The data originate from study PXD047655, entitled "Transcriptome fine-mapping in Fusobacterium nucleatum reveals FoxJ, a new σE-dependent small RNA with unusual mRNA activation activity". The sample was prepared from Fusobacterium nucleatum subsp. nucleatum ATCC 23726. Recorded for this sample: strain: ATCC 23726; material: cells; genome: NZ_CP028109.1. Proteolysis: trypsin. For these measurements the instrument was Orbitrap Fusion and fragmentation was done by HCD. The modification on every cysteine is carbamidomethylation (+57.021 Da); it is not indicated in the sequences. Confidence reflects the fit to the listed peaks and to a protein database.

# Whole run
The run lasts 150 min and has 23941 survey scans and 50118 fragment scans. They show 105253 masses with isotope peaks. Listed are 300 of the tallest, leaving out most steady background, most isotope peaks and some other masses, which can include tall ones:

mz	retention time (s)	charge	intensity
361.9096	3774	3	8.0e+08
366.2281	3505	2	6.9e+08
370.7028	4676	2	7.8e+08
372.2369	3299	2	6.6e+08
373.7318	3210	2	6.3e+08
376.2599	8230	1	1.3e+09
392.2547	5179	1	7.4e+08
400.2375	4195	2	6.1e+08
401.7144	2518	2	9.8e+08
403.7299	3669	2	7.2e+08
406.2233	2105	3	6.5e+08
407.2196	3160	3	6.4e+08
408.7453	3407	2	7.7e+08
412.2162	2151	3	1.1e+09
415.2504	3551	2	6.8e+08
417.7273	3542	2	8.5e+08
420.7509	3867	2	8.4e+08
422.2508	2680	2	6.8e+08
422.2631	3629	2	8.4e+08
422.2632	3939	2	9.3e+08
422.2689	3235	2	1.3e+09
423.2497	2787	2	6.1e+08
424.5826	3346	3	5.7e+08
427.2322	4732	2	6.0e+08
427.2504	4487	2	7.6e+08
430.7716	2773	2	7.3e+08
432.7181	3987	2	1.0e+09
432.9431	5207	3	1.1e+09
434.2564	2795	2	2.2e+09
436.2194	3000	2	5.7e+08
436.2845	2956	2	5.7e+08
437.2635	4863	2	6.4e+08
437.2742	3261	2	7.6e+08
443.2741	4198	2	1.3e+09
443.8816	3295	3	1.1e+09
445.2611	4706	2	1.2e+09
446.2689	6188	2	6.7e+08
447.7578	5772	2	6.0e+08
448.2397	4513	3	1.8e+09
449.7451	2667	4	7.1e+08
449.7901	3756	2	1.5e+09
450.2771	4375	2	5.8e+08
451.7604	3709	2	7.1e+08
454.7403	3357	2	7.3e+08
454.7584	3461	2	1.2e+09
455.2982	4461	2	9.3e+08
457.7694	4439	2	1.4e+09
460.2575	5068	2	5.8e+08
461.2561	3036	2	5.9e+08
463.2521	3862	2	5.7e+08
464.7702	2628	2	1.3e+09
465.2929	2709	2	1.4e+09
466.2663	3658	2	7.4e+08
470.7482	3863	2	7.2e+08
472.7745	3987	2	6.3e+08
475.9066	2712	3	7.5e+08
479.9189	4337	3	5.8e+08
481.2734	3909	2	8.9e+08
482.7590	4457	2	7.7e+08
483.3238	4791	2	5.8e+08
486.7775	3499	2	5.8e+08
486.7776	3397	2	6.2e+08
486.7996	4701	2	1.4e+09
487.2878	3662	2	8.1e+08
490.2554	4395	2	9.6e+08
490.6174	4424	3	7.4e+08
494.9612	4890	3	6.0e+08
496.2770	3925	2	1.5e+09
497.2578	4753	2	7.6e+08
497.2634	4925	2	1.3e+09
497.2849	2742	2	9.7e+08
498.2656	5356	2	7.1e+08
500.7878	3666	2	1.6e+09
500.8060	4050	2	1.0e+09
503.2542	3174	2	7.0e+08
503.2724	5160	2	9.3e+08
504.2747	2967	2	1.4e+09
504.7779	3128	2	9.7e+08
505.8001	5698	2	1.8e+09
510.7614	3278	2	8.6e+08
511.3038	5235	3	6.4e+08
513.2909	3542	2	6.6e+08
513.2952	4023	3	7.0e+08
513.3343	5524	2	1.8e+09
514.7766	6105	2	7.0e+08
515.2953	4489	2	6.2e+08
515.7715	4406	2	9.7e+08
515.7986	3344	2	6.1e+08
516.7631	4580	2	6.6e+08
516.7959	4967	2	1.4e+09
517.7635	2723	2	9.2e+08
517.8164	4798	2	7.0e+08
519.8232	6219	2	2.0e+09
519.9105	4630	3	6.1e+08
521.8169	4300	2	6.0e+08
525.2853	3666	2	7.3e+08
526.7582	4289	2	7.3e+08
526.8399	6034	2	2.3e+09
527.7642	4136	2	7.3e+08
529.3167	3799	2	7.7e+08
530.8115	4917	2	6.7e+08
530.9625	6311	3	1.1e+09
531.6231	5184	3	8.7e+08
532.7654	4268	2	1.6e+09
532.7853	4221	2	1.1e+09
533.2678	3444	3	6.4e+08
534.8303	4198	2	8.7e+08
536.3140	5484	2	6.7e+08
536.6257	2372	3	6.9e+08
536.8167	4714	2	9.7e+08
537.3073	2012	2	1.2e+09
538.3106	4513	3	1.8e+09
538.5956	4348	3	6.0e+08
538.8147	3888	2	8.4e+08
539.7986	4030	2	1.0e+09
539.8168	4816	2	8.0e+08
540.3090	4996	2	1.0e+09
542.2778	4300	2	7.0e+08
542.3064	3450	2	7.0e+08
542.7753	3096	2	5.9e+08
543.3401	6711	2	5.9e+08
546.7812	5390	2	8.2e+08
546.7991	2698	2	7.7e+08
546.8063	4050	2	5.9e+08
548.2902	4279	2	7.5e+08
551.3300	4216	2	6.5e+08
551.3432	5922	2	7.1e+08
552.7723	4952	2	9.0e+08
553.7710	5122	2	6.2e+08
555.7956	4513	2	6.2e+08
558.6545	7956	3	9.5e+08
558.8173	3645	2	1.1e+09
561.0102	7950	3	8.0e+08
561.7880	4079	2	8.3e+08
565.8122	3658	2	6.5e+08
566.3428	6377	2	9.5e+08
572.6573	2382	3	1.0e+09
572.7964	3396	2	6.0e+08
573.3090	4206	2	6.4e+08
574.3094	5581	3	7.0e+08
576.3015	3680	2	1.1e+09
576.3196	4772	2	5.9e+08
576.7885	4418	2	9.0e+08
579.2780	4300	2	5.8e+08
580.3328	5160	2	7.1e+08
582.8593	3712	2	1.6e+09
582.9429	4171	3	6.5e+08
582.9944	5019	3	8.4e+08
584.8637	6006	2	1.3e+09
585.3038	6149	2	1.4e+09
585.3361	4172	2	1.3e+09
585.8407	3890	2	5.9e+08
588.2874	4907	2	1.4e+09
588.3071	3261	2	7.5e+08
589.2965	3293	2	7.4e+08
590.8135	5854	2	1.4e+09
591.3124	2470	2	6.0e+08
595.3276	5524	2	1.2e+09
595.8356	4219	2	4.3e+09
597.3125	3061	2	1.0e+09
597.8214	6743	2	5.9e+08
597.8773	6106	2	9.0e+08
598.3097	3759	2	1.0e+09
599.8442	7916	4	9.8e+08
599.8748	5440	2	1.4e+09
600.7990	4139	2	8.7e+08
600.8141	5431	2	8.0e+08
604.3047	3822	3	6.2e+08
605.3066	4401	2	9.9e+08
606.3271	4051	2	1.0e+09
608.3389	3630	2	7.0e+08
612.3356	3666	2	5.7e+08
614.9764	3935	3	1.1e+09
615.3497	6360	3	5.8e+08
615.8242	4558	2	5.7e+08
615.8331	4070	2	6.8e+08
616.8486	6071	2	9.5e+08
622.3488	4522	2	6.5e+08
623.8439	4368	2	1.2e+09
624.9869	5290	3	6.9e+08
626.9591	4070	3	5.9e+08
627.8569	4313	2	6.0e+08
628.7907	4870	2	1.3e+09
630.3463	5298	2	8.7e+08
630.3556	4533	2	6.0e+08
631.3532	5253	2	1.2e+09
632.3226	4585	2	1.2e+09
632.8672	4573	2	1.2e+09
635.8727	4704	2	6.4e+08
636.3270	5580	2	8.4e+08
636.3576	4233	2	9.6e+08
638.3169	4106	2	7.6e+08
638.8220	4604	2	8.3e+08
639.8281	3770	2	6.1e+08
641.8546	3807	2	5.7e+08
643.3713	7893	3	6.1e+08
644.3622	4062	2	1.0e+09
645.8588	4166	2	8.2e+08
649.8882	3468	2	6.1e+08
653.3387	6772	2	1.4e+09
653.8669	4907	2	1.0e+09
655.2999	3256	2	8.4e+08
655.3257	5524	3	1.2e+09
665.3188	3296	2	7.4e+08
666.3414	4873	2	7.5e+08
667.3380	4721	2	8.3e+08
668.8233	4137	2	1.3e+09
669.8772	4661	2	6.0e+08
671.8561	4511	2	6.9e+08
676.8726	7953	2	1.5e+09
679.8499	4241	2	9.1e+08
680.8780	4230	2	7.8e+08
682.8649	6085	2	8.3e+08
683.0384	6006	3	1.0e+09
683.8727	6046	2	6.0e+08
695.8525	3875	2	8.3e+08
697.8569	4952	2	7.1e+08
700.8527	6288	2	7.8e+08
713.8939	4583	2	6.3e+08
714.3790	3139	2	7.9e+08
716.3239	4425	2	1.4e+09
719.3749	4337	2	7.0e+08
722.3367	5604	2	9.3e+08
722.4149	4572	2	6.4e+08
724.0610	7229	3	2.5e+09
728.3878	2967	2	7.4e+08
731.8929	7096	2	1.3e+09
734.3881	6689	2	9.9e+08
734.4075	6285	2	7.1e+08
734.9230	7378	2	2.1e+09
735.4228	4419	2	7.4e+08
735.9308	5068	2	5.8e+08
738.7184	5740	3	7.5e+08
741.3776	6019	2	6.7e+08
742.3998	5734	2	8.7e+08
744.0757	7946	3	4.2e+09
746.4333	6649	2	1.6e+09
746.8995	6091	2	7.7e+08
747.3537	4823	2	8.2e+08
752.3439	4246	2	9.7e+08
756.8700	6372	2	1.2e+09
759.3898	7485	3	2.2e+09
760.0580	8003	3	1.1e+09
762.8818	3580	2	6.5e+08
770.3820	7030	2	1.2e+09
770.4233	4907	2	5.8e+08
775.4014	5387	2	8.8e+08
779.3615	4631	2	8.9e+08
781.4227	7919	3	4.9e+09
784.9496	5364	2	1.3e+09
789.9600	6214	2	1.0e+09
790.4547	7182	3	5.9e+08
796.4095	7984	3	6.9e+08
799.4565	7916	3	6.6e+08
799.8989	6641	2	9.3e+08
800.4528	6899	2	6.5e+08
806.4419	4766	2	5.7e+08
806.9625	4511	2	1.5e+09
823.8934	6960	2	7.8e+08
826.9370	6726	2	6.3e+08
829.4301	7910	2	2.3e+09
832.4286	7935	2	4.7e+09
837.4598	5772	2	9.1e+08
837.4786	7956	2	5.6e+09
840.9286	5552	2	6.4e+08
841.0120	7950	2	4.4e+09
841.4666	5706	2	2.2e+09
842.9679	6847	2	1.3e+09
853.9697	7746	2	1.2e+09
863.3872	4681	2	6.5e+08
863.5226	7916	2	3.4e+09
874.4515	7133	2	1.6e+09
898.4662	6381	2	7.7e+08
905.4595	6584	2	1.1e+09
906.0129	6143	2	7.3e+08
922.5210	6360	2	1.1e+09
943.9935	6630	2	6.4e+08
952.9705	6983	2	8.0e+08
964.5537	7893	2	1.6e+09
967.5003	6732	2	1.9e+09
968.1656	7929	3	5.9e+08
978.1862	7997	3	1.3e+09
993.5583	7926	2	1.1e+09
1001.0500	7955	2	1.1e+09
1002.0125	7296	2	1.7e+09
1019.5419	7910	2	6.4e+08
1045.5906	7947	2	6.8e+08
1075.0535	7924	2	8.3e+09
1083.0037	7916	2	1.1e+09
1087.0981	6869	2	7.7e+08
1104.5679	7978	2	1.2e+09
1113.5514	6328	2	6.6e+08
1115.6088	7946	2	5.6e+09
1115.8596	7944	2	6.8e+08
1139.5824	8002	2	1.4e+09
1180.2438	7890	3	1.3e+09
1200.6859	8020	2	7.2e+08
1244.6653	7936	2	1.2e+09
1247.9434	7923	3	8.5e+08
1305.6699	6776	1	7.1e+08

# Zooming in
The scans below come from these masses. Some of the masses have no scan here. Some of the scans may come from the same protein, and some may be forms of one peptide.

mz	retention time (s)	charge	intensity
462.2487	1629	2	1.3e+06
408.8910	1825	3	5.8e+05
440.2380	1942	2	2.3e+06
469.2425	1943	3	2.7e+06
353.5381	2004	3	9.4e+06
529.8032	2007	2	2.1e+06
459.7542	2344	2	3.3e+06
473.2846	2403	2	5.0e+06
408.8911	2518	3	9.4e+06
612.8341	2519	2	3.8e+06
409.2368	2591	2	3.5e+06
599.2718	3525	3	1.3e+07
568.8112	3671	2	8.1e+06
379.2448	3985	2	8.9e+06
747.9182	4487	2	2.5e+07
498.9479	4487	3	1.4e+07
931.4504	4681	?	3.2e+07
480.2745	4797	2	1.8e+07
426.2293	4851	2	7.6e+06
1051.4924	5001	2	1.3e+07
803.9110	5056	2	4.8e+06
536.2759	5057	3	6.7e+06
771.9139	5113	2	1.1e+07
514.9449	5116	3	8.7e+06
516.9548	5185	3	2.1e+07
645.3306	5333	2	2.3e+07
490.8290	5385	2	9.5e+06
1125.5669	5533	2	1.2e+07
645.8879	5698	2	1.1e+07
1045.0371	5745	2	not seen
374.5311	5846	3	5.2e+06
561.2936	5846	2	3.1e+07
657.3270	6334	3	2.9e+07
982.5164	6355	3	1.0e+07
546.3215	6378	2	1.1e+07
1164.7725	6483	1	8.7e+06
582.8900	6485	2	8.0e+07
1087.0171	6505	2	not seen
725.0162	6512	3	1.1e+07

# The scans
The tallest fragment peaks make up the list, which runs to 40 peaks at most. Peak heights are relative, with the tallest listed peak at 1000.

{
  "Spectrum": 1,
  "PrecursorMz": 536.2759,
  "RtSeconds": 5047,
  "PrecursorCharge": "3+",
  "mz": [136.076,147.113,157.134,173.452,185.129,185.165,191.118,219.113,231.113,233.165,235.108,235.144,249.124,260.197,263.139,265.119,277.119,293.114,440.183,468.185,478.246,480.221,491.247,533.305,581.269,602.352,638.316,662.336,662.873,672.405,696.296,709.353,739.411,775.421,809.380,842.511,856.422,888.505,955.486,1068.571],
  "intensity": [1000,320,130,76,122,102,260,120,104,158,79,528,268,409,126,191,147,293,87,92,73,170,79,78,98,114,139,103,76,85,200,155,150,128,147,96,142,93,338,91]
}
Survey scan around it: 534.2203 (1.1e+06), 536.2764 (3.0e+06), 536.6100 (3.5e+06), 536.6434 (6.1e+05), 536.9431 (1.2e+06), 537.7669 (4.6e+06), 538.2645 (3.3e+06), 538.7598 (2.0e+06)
Proposed sequence: VYEFISEHNLDLK
Conf.: very strong, 99%
Annotation:
imm. Y	136.076
a2	235.144
y2	260.197
y8	955.486
y1	147.113
internal YE	293.114
internal EF-CO	249.124
internal YE-CO	265.119
internal HNLD	480.221
y6	739.411
internal EF	277.119
b2	263.139
y5	602.352
internal SEHN	468.185
y9	1068.571
internal YEF	440.183
y8++	478.246

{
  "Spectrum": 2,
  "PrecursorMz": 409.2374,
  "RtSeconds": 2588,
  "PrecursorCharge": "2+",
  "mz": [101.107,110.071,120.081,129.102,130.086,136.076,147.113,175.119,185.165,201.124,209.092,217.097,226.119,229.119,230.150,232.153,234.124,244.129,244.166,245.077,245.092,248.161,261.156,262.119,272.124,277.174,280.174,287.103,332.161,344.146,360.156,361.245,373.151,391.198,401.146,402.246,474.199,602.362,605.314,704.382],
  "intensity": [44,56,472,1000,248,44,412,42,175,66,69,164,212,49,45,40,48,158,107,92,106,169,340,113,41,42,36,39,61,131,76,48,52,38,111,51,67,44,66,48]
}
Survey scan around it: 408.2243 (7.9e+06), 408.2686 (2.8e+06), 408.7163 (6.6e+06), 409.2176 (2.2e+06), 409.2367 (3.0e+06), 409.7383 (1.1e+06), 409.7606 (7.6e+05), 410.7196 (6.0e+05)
Proposed sequence: IVEDITK
Conf.: very strong, 99%
Annotation:
y1-H2O	129.102
y1	147.113
y1-NH3	130.086
a2	185.165
y2	248.161
internal VED	344.146
y5	605.314
y3	361.245
y6	704.382
y2-H2O	230.150
imm. K	101.107

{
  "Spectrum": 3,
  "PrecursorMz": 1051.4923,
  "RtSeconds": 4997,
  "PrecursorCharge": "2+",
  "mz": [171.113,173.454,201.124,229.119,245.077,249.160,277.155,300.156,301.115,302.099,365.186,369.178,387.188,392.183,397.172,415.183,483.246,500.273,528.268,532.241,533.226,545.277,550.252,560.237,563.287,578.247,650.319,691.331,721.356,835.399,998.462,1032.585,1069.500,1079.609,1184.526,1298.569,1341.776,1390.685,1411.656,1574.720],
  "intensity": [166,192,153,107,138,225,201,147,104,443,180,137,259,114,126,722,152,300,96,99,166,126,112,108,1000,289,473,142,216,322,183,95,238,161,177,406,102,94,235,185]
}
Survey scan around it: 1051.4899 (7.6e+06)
Proposed sequence: IGEDIYINDAYNASPTSMK
Conf.: very strong, 99%
Annotation:
y5	563.287
b4	415.183
y6	650.319
internal GED	302.099
y12	1298.569
y8	835.399
a5	500.273
a4	387.188
y10	1069.500
y13	1411.656
internal IY-CO	249.160
y7	721.356
internal IY	277.155
y14	1574.720
y9	998.462
y3	365.186
y11	1184.526
b2	171.113
internal DI-CO	201.124
b3	300.156
b6	691.331
internal ED	245.077
b4-H2O	397.172
y5-H2O	545.277
internal DIY	392.183
internal DI	229.119
internal NDA	301.115
b5	528.268

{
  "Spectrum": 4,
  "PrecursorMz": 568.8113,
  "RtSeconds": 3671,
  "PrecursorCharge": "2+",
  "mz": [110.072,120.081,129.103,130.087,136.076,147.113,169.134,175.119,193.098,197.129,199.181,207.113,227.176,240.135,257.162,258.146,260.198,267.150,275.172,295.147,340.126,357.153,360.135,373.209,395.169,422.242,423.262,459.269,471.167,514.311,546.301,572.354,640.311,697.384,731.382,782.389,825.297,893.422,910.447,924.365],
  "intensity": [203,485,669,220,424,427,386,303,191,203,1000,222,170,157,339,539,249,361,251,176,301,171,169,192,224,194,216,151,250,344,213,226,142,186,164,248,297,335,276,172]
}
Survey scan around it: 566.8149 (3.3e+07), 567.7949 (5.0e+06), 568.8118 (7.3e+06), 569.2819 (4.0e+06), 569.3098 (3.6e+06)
Proposed sequence: IIQNNMYLK
Conf.: strong, 90%
Annotation:
a2	199.181
y1-H2O	129.103
y1	147.113
imm. Y	136.076
y7-NH3	893.422
y7	910.447
y2	260.198
y6	782.389
y1-NH3	130.087
y3	423.262
internal QNN	357.153
b2	227.176
internal NNM	360.135

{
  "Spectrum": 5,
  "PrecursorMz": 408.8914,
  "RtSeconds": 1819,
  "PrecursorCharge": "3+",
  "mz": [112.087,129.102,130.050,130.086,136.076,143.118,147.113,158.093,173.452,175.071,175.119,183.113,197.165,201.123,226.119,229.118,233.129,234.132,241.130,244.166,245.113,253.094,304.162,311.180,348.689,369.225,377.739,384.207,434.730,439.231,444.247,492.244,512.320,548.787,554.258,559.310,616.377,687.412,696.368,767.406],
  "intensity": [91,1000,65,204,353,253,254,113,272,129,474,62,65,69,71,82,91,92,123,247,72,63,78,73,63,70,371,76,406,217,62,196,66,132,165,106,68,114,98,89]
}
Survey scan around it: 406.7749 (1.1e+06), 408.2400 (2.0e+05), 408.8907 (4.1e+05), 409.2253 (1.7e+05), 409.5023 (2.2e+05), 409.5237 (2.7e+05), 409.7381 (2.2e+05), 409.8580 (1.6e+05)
Proposed sequence: no peptide assigned

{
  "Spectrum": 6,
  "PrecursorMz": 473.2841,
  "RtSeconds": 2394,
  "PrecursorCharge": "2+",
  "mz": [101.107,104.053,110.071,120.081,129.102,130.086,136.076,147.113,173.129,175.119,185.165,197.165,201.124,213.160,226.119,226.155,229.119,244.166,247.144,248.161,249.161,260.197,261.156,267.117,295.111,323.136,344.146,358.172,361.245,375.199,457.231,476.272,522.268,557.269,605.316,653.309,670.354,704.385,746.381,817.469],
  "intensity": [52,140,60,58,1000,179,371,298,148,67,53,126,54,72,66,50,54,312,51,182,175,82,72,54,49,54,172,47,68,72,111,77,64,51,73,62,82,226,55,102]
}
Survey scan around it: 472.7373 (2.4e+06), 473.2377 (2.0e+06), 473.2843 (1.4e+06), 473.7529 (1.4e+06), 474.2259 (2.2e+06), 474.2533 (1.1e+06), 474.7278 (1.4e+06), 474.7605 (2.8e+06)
Compared with scan 2, this peptide measures about 128.09 Da heavier. Shared peaks include scan 2's y1, y2, y3, y5 and y6.
Proposed sequence: KIVEDITK
Conf.: very strong, 99%
Annotation:
y1-H2O	129.102
y1	147.113
y6	704.385
y2	248.161
y1-NH3	130.086
internal VED	344.146
internal IVED	457.231
y7	817.469
y4	476.272
y5	605.316
y3	361.245
a1	101.107

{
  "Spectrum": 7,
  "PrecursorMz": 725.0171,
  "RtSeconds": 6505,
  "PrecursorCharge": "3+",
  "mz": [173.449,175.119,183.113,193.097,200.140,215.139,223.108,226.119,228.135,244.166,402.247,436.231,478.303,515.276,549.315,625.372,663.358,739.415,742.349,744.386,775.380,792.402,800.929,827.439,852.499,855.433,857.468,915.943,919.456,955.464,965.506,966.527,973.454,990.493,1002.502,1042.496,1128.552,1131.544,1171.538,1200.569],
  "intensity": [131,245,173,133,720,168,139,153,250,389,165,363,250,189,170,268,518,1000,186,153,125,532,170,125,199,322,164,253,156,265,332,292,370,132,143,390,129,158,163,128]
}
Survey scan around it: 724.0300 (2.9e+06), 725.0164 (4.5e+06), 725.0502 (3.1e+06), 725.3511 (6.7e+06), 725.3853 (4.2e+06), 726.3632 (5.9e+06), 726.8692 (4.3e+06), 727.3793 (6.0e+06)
Proposed sequence: NIDNRELFESYENIFNR
Conf.: very strong, 99%
Annotation:
a2	200.140
y6	792.402
y5	663.358
y8	1042.496
y15++	973.454
y3	436.231
b7	855.433
y7	955.464
y14++	915.943
b2	228.135
y1	175.119
b6	742.349
y4	549.315
y9	1171.538
b9	1131.544
b8	1002.502
b10-H2O	1200.569
a7	827.439
y6-NH3	775.380

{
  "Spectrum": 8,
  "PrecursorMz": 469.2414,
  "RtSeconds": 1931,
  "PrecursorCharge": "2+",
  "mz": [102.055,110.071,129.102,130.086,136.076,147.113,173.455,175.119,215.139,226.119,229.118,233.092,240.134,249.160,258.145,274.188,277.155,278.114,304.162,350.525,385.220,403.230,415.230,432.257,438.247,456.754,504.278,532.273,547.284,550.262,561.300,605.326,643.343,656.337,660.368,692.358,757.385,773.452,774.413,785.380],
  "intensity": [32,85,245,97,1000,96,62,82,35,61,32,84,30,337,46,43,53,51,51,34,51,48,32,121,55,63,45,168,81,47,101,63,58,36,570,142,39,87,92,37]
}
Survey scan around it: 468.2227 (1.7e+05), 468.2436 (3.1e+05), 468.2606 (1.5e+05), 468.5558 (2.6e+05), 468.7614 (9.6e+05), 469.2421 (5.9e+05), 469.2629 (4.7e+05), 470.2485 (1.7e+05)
Proposed sequence: YNIDREK
Conf.: strong, 95%
Annotation:
imm. Y	136.076
y5	660.368
y1-H2O	129.102
y3	432.257
y1-NH3	130.086
y1	147.113
y6	774.413
y4	547.284
y5-NH3	643.343
b2	278.114
internal IDR	385.220
y2-H2O	258.145
y6-NH3	757.385
internal ID	229.118
y3-NH3	415.230
imm. E	102.055
Further peaks fit a co-eluting peptide: GSVSTTVER (2+), giving y1 175.119, y2 304.162, y3 403.230, y4 504.278, y5 605.326, y6 692.358

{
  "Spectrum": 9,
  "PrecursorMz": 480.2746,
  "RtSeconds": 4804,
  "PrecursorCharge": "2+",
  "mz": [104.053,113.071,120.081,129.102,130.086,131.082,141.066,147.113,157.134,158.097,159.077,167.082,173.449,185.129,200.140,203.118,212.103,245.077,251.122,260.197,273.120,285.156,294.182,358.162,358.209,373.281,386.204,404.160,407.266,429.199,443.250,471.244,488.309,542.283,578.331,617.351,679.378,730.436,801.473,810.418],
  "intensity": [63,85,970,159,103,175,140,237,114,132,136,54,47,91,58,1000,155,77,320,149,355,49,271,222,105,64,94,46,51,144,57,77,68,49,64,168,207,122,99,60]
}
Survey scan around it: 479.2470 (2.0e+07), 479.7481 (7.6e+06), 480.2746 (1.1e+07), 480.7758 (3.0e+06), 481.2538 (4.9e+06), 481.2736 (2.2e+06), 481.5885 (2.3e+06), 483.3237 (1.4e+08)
Proposed sequence: GTALEDIIK
Conf.: very strong, 99%
Annotation:
y1	147.113
internal LED	358.162
a2	131.082
y5	617.351
y1-H2O	129.102
b3-H2O	212.103
y2	260.197
internal ALED	429.199
b2-H2O	141.066
b2	159.077
y6	730.436
y1-NH3	130.086
y7	801.473
internal LEDI	471.244
y4	488.309
y3	373.281
y8-NH3++	443.250

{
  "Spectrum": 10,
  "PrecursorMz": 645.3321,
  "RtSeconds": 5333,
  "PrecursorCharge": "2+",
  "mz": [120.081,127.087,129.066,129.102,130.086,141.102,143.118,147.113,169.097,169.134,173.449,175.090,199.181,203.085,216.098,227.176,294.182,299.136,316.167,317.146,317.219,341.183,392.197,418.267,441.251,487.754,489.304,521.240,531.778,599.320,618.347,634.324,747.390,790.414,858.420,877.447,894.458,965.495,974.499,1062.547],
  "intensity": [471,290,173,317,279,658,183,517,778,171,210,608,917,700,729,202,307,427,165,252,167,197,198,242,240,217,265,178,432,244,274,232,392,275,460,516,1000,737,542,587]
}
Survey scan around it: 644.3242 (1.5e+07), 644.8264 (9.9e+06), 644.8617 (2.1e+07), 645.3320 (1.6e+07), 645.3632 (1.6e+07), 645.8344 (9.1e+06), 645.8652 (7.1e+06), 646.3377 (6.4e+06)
Proposed sequence: AMLPSGVLENMK
Conf.: very strong, 99%
Annotation:
b2	203.085
a2	175.090
y9	974.499
y1	147.113
y8	877.447
y1-H2O	129.102
y1-NH3	130.086
y7	790.414
y5	634.324
y9++	487.754
y3	392.197
internal PSGV	341.183
y4	521.240
b3	316.167
Further peaks fit a co-eluting peptide: IIPAFEEATGIK (2+), giving b2 227.176, y3 317.219, y4 418.267, y5 489.304, y6 618.347, y7 747.390, y8 894.458, y9 965.495, y10 1062.547

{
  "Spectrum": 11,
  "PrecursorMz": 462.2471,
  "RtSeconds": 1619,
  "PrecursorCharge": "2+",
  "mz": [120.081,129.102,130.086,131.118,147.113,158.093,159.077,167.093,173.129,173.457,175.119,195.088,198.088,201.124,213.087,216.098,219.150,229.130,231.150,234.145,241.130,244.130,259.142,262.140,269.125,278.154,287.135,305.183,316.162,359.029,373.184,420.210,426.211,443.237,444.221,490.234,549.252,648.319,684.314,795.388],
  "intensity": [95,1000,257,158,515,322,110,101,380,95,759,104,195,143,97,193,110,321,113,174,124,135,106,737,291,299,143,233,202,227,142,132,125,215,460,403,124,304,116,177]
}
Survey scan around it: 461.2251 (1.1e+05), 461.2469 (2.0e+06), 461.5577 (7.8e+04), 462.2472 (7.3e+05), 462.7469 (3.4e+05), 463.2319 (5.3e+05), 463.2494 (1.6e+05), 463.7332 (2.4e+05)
Proposed sequence: KFVEDASK
Conf.: very strong, 99%
Annotation:
y1-H2O	129.102
y1	147.113
y6	648.319
y1-NH3	130.086
y3	305.183
y7	795.388
y2	234.145
b4-NH3++	244.130
y4	420.210
y5	549.252
b2-NH3	259.142
imm. F	120.081

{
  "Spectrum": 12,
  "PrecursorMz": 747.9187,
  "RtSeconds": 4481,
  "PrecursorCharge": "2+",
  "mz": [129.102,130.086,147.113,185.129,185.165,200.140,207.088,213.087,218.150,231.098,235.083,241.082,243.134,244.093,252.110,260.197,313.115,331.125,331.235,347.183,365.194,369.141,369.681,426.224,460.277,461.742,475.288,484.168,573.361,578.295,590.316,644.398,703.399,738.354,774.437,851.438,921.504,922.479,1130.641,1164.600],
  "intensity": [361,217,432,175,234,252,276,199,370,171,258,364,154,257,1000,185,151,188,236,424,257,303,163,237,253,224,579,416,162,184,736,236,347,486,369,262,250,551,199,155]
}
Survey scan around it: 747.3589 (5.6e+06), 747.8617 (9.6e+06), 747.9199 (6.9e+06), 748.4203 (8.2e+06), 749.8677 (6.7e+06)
Proposed sequence: HNISNTAIAIELAK
Conf.: very strong, 99%
Annotation:
b2	252.110
b9	922.479
b7	738.354
y1	147.113
b3-H2O	347.183
y2	218.150
y1-H2O	129.102
b8	851.438
b2-NH3	235.083
b3	365.194
y4	460.277
y2-H2O	200.140
b8++	426.224
y6	644.398
y3	331.235
b9++	461.742
y1-NH3	130.086
y11	1130.641
internal AI	185.129
b7++	369.681
y5	573.361
b11	1164.600
internal IE	243.134
Further peaks fit a co-eluting peptide: EEQDAFALDSQLK (2+), giving y2 260.197, y4 475.288, y5 590.316, y6 703.399, y7 774.437, y8 921.504

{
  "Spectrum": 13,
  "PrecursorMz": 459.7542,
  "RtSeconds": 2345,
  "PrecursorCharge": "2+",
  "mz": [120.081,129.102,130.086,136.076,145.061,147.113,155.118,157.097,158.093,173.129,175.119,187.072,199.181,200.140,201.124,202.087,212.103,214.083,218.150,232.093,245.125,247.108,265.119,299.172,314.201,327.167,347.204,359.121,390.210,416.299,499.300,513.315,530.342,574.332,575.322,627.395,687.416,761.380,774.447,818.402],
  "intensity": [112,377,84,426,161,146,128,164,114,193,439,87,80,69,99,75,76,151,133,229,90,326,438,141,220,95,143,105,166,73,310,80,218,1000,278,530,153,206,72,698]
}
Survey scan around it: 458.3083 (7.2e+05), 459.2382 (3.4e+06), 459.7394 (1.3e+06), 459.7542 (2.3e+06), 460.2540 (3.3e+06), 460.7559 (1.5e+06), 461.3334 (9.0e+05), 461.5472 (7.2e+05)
Proposed sequence: SGSIIAQSR
Conf.: very strong, 99%
Annotation:
y5	574.332
y1	175.119
b3	232.093
y3	390.210
b2	145.061
y6	687.416
b3-H2O	214.083
y1-NH3	158.093
b4-H2O	327.167
y2-NH3	245.125
y7	774.447

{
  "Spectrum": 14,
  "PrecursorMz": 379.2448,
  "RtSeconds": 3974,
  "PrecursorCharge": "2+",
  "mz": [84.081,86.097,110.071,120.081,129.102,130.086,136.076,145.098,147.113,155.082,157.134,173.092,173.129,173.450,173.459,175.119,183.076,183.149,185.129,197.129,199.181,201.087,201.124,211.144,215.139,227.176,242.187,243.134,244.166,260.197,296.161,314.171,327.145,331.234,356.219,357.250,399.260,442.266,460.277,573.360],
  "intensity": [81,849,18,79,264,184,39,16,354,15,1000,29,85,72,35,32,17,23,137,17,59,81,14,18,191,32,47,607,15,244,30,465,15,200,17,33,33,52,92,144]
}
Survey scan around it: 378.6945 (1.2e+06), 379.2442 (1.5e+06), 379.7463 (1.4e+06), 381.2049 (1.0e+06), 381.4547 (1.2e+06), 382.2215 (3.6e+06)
Proposed sequence: AILEALK
Conf.: strong, 85%
Annotation:
a2	157.134
imm. L/I	86.097
internal LE	243.134
internal LEA	314.171
y1	147.113
y1-H2O	129.102
y2	260.197
y3	331.234
internal LE-CO	215.139
y1-NH3	130.086
y5	573.360
b2	185.129
y4	460.277
imm. K-NH3	84.081
internal EA	201.087
internal IL-CO	199.181
y4-H2O	442.266
y2-H2O	242.187
internal IL	227.176
internal LEA-H2O	296.161
internal EA-CO	173.092
internal ILE	356.219
internal EA-H2O	183.076

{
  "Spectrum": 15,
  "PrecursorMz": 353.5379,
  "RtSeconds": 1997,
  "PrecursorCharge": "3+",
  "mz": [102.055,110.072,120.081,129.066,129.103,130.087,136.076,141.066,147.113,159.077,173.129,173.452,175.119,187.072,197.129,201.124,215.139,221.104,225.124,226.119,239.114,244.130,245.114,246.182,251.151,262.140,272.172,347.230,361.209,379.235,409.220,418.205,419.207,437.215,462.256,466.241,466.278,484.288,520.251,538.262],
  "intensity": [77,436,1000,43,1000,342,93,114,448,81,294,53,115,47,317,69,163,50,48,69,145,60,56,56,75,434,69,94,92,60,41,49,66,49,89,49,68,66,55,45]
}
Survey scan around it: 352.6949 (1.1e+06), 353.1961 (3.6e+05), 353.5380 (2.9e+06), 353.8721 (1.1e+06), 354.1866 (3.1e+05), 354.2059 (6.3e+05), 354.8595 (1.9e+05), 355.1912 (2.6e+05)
Proposed sequence: FKGEIHTVK
Conf.: very strong, 99%
Annotation:
imm. F	120.081
y1-H2O	129.103
y1	147.113
imm. H	110.072
y1-NH3	130.087
y3	347.230
imm. E	102.055
y4-H2O	466.278
y4	484.288
y2	246.182
internal GEIH	437.215

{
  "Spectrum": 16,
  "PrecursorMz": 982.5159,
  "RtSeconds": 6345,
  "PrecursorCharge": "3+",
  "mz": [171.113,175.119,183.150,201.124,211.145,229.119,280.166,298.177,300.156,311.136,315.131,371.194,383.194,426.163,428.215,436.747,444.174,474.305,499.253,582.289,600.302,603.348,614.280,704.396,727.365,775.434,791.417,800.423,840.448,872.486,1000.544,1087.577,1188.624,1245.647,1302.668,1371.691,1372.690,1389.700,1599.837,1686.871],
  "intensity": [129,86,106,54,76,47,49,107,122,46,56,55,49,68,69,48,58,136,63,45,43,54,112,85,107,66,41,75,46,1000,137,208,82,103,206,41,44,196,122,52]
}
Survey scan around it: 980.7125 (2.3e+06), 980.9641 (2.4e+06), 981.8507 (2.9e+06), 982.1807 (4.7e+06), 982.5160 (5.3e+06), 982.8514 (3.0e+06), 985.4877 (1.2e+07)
Proposed sequence: no reliable match

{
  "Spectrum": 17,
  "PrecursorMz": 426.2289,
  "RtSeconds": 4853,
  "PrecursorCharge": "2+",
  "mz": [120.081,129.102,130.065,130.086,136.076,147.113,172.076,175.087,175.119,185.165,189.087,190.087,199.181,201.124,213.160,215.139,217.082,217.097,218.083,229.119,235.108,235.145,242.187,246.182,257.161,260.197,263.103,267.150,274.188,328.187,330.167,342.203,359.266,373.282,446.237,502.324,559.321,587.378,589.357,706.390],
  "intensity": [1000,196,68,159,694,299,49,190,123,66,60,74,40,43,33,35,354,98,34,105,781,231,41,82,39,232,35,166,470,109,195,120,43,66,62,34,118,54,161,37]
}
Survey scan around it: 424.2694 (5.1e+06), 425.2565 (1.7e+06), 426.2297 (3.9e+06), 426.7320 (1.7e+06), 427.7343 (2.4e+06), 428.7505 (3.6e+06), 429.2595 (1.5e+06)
Proposed sequence: DFSEILK
Conf.: very strong, 98%
Annotation:
imm. F	120.081
a2	235.108
internal SE	217.082
y1	147.113
y2	260.197
y1-H2O	129.102
internal SEI	330.167
y5	589.357
y1-NH3	130.086
y3	373.282
internal SE-CO	189.087
y2-H2O	242.187
b2	263.103
y4	502.324

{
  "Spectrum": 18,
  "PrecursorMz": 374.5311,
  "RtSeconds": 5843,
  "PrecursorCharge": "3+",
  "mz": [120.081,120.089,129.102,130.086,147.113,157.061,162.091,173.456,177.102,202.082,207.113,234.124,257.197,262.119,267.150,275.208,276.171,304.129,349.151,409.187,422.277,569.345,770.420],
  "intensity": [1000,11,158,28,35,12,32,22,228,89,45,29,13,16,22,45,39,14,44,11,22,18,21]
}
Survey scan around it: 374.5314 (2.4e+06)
Proposed sequence: GFFSNFFKK
Conf.: very strong, 99%
Annotation:
imm. F	120.081
a2	177.102
y1-H2O	129.102
internal SN	202.082
y2	275.208
internal FSN	349.151
internal FK	276.171
y1	147.113
internal NF-CO	234.124
y1-NH3	130.086
y3	422.277
y6	770.420
y4	569.345
internal NF	262.119
y2-H2O	257.197
internal NFF	409.187

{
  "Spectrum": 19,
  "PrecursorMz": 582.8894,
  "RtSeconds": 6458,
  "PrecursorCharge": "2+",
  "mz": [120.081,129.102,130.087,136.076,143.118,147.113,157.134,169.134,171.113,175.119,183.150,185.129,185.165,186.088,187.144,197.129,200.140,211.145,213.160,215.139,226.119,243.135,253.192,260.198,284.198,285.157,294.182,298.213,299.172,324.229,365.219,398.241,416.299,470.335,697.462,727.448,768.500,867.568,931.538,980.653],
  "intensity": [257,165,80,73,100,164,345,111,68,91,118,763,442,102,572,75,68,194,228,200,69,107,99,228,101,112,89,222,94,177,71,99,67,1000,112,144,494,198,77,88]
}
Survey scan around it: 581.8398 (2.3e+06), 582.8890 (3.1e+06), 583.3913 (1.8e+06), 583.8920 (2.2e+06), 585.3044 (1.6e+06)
Proposed sequence: IALVANIPILK
Conf.: very strong, 99%
Annotation:
y4	470.335
b2	185.129
y7	768.500
internal LV-CO	185.165
a2	157.134
internal LV	213.160
y2	260.198
b3	298.213
y8	867.568
internal IP	211.145
internal IPI	324.229
y1-H2O	129.102
y1	147.113
internal IP-CO	183.150
y6	697.462
internal VAN	285.157
internal AN	186.088
internal ALV	284.198
internal VA-CO	143.118
internal LVAN	398.241
internal ANI	299.172
y9	980.653
y1-NH3	130.087
internal VA	171.113

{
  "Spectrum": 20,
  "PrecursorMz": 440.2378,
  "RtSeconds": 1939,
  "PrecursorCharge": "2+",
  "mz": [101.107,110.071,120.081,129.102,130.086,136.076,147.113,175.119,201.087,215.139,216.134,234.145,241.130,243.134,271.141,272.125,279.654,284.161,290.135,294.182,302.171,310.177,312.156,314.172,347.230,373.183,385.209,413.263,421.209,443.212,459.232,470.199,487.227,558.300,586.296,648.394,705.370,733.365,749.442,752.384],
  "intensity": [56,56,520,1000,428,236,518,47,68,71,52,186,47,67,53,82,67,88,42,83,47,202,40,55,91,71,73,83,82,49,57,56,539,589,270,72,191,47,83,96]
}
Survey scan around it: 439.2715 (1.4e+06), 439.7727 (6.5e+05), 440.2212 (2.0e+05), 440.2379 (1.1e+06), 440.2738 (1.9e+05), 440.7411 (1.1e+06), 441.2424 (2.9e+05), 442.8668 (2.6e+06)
Proposed sequence: TRDNVFK
Conf.: very strong, 98%
Annotation:
y1-H2O	129.102
a5	558.300
b4	487.227
imm. F	120.081
y1	147.113
y1-NH3	130.086
b5	586.296
a6	705.370
y2	294.182
b3	373.183
a4	459.232
b4-NH3	470.199
imm. K	101.107
b6	733.365
b2-NH3	241.130

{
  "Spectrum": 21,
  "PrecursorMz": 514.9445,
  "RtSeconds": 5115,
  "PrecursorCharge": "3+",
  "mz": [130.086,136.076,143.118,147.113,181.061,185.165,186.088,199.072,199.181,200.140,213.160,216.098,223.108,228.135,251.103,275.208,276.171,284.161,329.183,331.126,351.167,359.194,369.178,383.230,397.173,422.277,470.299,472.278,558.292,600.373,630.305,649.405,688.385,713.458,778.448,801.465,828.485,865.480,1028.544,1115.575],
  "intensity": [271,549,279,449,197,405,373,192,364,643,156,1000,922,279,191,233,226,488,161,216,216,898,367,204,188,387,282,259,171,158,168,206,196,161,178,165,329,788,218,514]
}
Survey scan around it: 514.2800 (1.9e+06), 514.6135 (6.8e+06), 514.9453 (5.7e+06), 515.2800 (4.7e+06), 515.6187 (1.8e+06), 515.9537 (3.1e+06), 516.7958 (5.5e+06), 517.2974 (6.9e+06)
Proposed sequence: TNIVSYSENIFKK
Conf.: very strong, 99%
Annotation:
b2	216.098
y7	865.480
imm. Y	136.076
y9	1115.575
y1	147.113
y3	422.277
y1-NH3	130.086
y2	275.208
y8	1028.544
internal SEN	331.126
y5	649.405
b2-NH3	199.072
y6	778.448
y9++	558.292
b3	329.183

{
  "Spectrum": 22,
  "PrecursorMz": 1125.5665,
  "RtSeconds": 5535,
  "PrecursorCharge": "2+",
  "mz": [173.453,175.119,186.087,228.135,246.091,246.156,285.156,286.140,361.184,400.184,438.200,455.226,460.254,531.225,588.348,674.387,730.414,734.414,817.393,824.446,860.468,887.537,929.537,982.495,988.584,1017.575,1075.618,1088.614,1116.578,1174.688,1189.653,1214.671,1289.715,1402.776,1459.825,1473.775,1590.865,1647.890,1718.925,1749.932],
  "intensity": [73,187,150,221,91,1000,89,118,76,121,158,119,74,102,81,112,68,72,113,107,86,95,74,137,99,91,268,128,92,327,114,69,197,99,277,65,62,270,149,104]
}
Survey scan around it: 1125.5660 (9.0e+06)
Proposed sequence: no reliable match

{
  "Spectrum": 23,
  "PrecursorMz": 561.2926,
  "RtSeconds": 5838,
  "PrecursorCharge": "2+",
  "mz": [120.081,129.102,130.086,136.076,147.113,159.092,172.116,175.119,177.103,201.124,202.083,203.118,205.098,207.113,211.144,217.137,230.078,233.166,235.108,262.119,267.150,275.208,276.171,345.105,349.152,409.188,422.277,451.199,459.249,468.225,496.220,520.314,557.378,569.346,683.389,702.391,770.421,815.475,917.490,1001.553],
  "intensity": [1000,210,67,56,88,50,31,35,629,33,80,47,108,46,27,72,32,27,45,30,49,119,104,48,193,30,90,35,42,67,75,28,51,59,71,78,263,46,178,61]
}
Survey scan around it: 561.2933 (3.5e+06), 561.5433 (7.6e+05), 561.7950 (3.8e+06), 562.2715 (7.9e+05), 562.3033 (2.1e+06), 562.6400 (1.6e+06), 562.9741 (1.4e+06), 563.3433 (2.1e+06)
Same neutral mass as scan 18, at another charge and at about the same time. Shared peaks include scan 18's y1, y2, y3, y4 and y6.
Proposed sequence: GFFSNFFKK
Conf.: very strong, 99%
Annotation:
imm. F	120.081
a2	177.103
y6	770.421
y1-H2O	129.102
internal FSN	349.152
y7	917.490
y2	275.208
b2	205.098
internal FK	276.171
y3	422.277
y1	147.113
internal SN	202.083
internal FFSN	496.220
y5	683.389
y1-NH3	130.086
y4	569.346
internal FS-CO	207.113
internal FS	235.108
y7++	459.249
internal NFF	409.188
internal NF	262.119

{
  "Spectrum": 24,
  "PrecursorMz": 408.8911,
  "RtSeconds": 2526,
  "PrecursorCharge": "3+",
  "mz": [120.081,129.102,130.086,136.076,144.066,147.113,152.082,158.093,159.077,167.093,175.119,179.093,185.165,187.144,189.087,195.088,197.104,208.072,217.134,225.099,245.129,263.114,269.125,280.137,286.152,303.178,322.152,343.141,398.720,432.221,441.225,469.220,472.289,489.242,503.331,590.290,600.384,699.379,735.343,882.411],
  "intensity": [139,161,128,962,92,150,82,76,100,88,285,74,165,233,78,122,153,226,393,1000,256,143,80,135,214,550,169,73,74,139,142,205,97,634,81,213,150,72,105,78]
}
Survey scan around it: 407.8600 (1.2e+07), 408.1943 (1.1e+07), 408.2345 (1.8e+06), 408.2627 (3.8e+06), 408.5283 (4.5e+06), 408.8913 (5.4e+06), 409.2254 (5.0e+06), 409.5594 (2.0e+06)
Proposed sequence: VIDTPGHTIGSK
Conf.: strong, 90%
Annotation:
a2	185.165
y1-H2O	129.102
y1	147.113
y1-NH3	130.086
y8++	398.720
y7	699.379
Further peaks fit a co-eluting peptide: SHPFYTGEQR (3+), giving y1 175.119, b2 225.099, y2 303.178, b3 322.152, y3 432.221, b4 469.220, y4 489.242, y5 590.290

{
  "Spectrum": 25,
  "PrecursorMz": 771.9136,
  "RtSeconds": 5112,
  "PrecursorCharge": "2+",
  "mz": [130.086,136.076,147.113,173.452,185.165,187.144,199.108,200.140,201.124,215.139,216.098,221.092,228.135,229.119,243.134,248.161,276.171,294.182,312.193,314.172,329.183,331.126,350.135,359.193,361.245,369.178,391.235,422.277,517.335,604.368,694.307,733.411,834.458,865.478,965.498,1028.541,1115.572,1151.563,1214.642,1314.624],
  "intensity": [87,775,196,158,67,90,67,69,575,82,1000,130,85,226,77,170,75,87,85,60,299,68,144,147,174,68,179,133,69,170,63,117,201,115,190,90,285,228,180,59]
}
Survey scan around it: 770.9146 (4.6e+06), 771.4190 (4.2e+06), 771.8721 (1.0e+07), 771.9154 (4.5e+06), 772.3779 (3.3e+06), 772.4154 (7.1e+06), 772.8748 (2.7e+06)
The same neutral mass as scan 21, at another charge and at about the same time. Recurring here: scan 21's b2, b3, y1, y3, y7, y8 and y9.
Proposed sequence: TNIVSYSENIFKK
Conf.: strong, 95%
Annotation:
b2	216.098
imm. Y	136.076
b3	329.183
y9	1115.572
y1	147.113
y10	1214.642
y3	422.277
y7	865.478
y8	1028.541
y1-NH3	130.086
internal NI	228.135
internal FK	276.171
internal NI-CO	200.140
internal SEN	331.126
Further peaks fit a co-eluting peptide: DLYGEMTESGVITK (2+), giving b2 229.119, y2 248.161, y3 361.245, y5 517.335, y6 604.368, y7 733.411, y8 834.458, y9 965.498, y11 1151.563, y12 1314.624

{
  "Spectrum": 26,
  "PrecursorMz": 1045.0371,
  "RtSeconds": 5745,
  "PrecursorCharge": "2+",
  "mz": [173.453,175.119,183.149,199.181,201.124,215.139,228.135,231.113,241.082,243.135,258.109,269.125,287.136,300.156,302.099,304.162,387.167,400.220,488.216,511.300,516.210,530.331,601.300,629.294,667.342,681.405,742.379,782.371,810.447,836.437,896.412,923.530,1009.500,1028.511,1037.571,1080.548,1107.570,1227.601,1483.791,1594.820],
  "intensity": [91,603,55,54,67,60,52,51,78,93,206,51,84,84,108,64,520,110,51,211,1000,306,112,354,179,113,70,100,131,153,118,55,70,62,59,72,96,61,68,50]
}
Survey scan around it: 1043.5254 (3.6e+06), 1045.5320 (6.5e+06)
Proposed sequence: KVTEGSLFFAINN[+0.9840]GNSYVK
Conf.: strong, 90%
Annotation:
y6	667.342
y8	896.412
y7	782.371
y10	1080.548
y9	1009.500
y11	1227.601

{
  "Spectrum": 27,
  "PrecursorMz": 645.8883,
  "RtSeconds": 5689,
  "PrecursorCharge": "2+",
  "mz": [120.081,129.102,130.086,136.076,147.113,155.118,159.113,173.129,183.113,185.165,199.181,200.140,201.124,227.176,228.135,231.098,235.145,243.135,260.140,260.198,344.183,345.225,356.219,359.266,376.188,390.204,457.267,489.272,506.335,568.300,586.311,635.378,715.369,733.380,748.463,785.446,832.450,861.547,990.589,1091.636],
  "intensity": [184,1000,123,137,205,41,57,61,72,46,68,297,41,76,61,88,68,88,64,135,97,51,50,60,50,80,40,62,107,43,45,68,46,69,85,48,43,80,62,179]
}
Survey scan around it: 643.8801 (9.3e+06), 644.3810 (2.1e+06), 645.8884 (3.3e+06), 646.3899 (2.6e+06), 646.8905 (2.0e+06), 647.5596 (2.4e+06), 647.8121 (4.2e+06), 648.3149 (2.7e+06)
Proposed sequence: AKTELLEFVIK
Conf.: very strong, 99%
Annotation:
y1-H2O	129.102
b2	200.140
y1	147.113
imm. F	120.081
y9	1091.636
y2	260.198
y1-NH3	130.086
y4	506.335
internal TEL	344.183
y6	748.463
y7	861.547
internal LEF	390.204
b2-NH3	183.113
y5	635.378
internal LEFV	489.272
y8	990.589
y3	359.266
internal ELL	356.219
internal EFV	376.188
b7	785.446
internal TELL	457.267

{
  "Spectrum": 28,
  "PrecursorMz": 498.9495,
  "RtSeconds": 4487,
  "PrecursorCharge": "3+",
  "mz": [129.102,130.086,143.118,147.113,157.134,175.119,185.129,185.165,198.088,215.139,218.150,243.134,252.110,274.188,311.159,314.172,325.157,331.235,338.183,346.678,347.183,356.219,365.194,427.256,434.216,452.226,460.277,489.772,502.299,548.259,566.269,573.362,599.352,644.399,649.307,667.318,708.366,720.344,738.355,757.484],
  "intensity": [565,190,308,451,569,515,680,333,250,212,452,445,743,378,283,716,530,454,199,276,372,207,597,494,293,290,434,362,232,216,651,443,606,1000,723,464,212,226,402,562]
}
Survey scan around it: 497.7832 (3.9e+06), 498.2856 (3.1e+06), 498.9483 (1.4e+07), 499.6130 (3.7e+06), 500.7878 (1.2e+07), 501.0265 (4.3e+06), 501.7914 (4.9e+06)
The same neutral mass as scan 12, in a different charge state and at about the same time. Recurring here: that scan's b3, b7, y1, y2, y3, y4, y5 and y6.
Proposed sequence: HNISNTAIAIELAK
Conf.: very strong, 99%
Annotation:
y6	644.399
b2	252.110
b6-H2O	649.307
internal AIE	314.172
internal AI	185.129
b5	566.269
b3	365.194
internal AI-CO	157.134
y1-H2O	129.102
y7	757.484
b6-H2O++	325.157
internal IAIE	427.256
b6	667.318
y3	331.235
y2	218.150
y1	147.113
internal IE	243.134
y5	573.362
y4	460.277
b7	738.355
b3-H2O	347.183
b4-H2O	434.216
b4	452.226
b7-H2O	720.344
b5-H2O	548.259
internal IE-CO	215.139
internal IEL	356.219
y1-NH3	130.086

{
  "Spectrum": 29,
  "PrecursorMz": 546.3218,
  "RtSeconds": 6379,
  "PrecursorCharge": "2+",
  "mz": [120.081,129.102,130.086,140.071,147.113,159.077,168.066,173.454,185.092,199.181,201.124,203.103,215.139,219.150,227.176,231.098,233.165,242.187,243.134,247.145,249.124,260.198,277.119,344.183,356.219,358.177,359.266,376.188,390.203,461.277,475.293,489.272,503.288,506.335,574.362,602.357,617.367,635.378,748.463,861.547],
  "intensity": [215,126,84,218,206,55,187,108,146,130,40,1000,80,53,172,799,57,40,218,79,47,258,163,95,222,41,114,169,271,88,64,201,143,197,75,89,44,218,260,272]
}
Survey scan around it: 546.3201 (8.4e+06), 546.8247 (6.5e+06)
Compared with scan 27, this peptide measures about 199.13 Da lighter. The peaks in common include scan 27's y1, y2, y3, y4, y5, y6 and y7.
Proposed sequence: TELLEFVIK
Conf.: very strong, 99%
Annotation:
a2	203.103
b2	231.098
y7	861.547
internal LEF	390.203
y6	748.463
y2	260.198
internal ELL	356.219
internal EL	243.134
y5	635.378
imm. F	120.081
y1	147.113
internal LEFV	489.272
y4	506.335
internal LL	227.176
internal EFV	376.188
internal EF	277.119
internal LLEF	503.288
internal LL-CO	199.181
y1-H2O	129.102
y3	359.266
b3	344.183
y1-NH3	130.086
internal EL-CO	215.139
internal FV	247.145
internal FV-CO	219.150
internal EF-CO	249.124
y5-H2O	617.367
internal EFV-H2O	358.177
y2-H2O	242.187

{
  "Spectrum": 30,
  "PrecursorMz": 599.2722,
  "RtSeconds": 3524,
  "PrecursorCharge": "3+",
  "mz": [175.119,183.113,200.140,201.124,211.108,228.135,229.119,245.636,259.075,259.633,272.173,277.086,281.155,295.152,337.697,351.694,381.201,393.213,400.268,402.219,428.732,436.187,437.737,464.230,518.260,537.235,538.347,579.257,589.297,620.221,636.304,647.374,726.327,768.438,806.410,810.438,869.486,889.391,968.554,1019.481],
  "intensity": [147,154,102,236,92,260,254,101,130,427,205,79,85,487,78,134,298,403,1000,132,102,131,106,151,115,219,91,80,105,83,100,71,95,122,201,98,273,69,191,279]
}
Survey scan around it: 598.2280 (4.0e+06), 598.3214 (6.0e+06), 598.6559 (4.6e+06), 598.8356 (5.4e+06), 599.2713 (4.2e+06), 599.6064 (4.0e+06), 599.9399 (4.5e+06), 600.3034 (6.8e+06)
Proposed sequence: LNIEM[+15.9949]CPYEDDPRK
Conf.: weak, 60%
Annotation:
y3	400.268
y8	1019.481
b2	228.135
a2	200.140
b2-NH3	211.108
internal PYEDD	620.221
Further peaks fit a co-eluting peptide: RSHHALTAIGLVTCEK (3+), giving b3 381.201, y3 436.187, b4 518.260, y4 537.235, b5 589.297, y5 636.304, y7 806.410

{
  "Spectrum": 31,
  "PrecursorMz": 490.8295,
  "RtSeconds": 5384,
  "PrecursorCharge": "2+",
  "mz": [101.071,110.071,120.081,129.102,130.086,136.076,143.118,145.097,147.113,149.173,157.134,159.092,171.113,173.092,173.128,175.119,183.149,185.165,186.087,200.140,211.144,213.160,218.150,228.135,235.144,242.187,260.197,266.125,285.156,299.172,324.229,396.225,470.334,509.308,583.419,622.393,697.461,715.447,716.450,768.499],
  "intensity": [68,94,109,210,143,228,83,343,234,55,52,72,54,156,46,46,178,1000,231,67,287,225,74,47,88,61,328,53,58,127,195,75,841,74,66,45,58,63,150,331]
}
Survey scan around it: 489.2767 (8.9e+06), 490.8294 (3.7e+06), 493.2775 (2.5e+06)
Against scan 19, the neutral mass is about 184.12 Da lighter. The peaks in common include that scan's y1, y2, y4, y6 and y7.
Proposed sequence: LVANIPILK
Conf.: very strong, 99%
Annotation:
a2	185.165
y4	470.334
y7	768.499
y2	260.197
internal IP	211.144
y1	147.113
internal AN	186.087
b2	213.160
y1-H2O	129.102
internal IPI	324.229
internal IP-CO	183.149
y1-NH3	130.086
internal ANI	299.172
internal VA-CO	143.118
internal ANIP	396.225
internal NI-CO	200.140
y5	583.419
y2-H2O	242.187
y6	697.461
internal VAN	285.156
internal VA	171.113
internal NI	228.135

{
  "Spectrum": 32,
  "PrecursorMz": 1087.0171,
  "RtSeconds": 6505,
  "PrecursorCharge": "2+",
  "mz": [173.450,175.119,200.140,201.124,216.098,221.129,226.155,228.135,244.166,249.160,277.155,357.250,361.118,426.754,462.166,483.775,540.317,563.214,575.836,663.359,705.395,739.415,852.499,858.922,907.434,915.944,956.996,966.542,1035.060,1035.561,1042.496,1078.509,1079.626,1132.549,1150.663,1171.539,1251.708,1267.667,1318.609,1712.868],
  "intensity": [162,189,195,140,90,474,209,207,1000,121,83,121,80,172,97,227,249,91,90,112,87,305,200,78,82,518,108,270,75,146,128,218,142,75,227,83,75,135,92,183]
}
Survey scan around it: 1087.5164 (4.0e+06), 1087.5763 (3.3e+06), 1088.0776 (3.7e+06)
The same neutral mass as scan 7, at another charge and at about the same time. The peaks in common include that scan's b2, y1, y5, y8, y9 and y14++.
Proposed sequence: NIDNRELFESYENIFNR
Conf.: very strong, 99%
Annotation:
y14++	915.944
prec-NH3++	1078.509
b2	228.135
a2	200.140
y1	175.119
y8	1042.496
y5	663.359
y10	1318.609
y9	1171.539
y14-NH3++	907.434
y13++	858.922

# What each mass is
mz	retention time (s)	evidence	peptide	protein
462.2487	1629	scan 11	KFVEDASK	Lipoprotein (D5RC98)
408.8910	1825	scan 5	unknown	-
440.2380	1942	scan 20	TRDNVFK	murF
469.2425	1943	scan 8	YNIDREK	murF
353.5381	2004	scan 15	FKGEIHTVK	Metallo-beta-lactamase domain protein (D5RD09)
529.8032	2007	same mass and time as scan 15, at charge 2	FKGEIHTVK	Metallo-beta-lactamase domain protein (D5RD09)
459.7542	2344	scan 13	SGSIIAQSR	Lipoprotein (D5RC98)
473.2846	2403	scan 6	KIVEDITK	Uncharacterized protein (D5RF13)
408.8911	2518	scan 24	VIDTPGHTIGSK	Metallo-beta-lactamase domain protein (D5RD09)
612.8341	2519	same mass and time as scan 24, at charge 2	VIDTPGHTIGSK	Metallo-beta-lactamase domain protein (D5RD09)
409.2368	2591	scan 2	IVEDITK	Uncharacterized protein (D5RF13)
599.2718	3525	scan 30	LNIEM[+15.9949]CPYEDDPRK (uncertain)	minE, if the peptide is right
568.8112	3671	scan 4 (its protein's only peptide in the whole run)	IIQNNMYLK	DJ-1/PfpI family protein (D5RCP8) (rests on one peptide)
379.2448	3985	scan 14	AILEALK	-
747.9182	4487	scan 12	HNISNTAIAIELAK	murF
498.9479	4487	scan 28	HNISNTAIAIELAK	murF
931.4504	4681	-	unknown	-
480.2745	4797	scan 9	GTALEDIIK	murF
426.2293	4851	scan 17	DFSEILK	murF
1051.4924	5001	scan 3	IGEDIYINDAYNASPTSMK	murF
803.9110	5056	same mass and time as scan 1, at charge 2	VYEFISEHNLDLK	Metallo-beta-lactamase domain protein (D5RD09)
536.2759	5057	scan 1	VYEFISEHNLDLK	Metallo-beta-lactamase domain protein (D5RD09)
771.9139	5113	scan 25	TNIVSYSENIFKK	Uncharacterized protein (D5RF13)
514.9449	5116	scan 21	TNIVSYSENIFKK	Uncharacterized protein (D5RF13)
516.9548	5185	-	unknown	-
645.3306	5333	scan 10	AMLPSGVLENMK	minE
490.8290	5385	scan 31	LVANIPILK	minE
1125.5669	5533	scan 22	unknown	-
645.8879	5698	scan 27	AKTELLEFVIK	murF
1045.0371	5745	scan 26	KVTEGSLFFAINN[+0.9840]GNSYVK	murF
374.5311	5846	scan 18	GFFSNFFKK	minE
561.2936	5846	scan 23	GFFSNFFKK	minE
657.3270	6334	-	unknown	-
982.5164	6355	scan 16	unknown	-
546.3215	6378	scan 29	TELLEFVIK	murF
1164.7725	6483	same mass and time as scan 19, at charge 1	IALVANIPILK	minE
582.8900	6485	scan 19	IALVANIPILK	minE
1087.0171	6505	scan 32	NIDNRELFESYENIFNR	Uncharacterized protein (D5RF13)
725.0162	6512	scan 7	NIDNRELFESYENIFNR	Uncharacterized protein (D5RF13)

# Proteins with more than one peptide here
- Scans 1, 15 and 24: 3 peptides of Metallo-beta-lactamase domain protein (HMPREF0397_1094, D5RD09). These scans cover residues 38-50, 105-113 and 123-134 of its 207 residues.
- Scans 2, 6, 7, 21, 25 and 32: 4 peptides of Uncharacterized protein (HMPREF0397_1798, D5RF13). These scans cover residues 70-86, 265-277 and 343-350 of its 364 residues.
- Scans 3, 8, 9, 12, 17, 20, 26, 27, 28 and 29: 9 peptides of UDP-N-acetylmuramoyl-tripeptide--D-alanyl-D-alanine ligase (murF, D5RBB5). These scans cover residues 124-130, 179-185, 212-230, 369-386, 443-456, 484-502 and 603-611 of its 613 residues.
- Scans 10, 18, 19, 23 and 31: 4 peptides of Cell division topological specificity factor (minE, Q8RGV0). These scans cover residues 2-10, 30-41 and 73-83 of its 99 residues. Scan 30 may belong here too.
- Scans 11 and 13: 2 peptides of Lipoprotein (HMPREF0397_0833, D5RC98). These scans cover residues 64-72 and 160-167 of its 174 residues.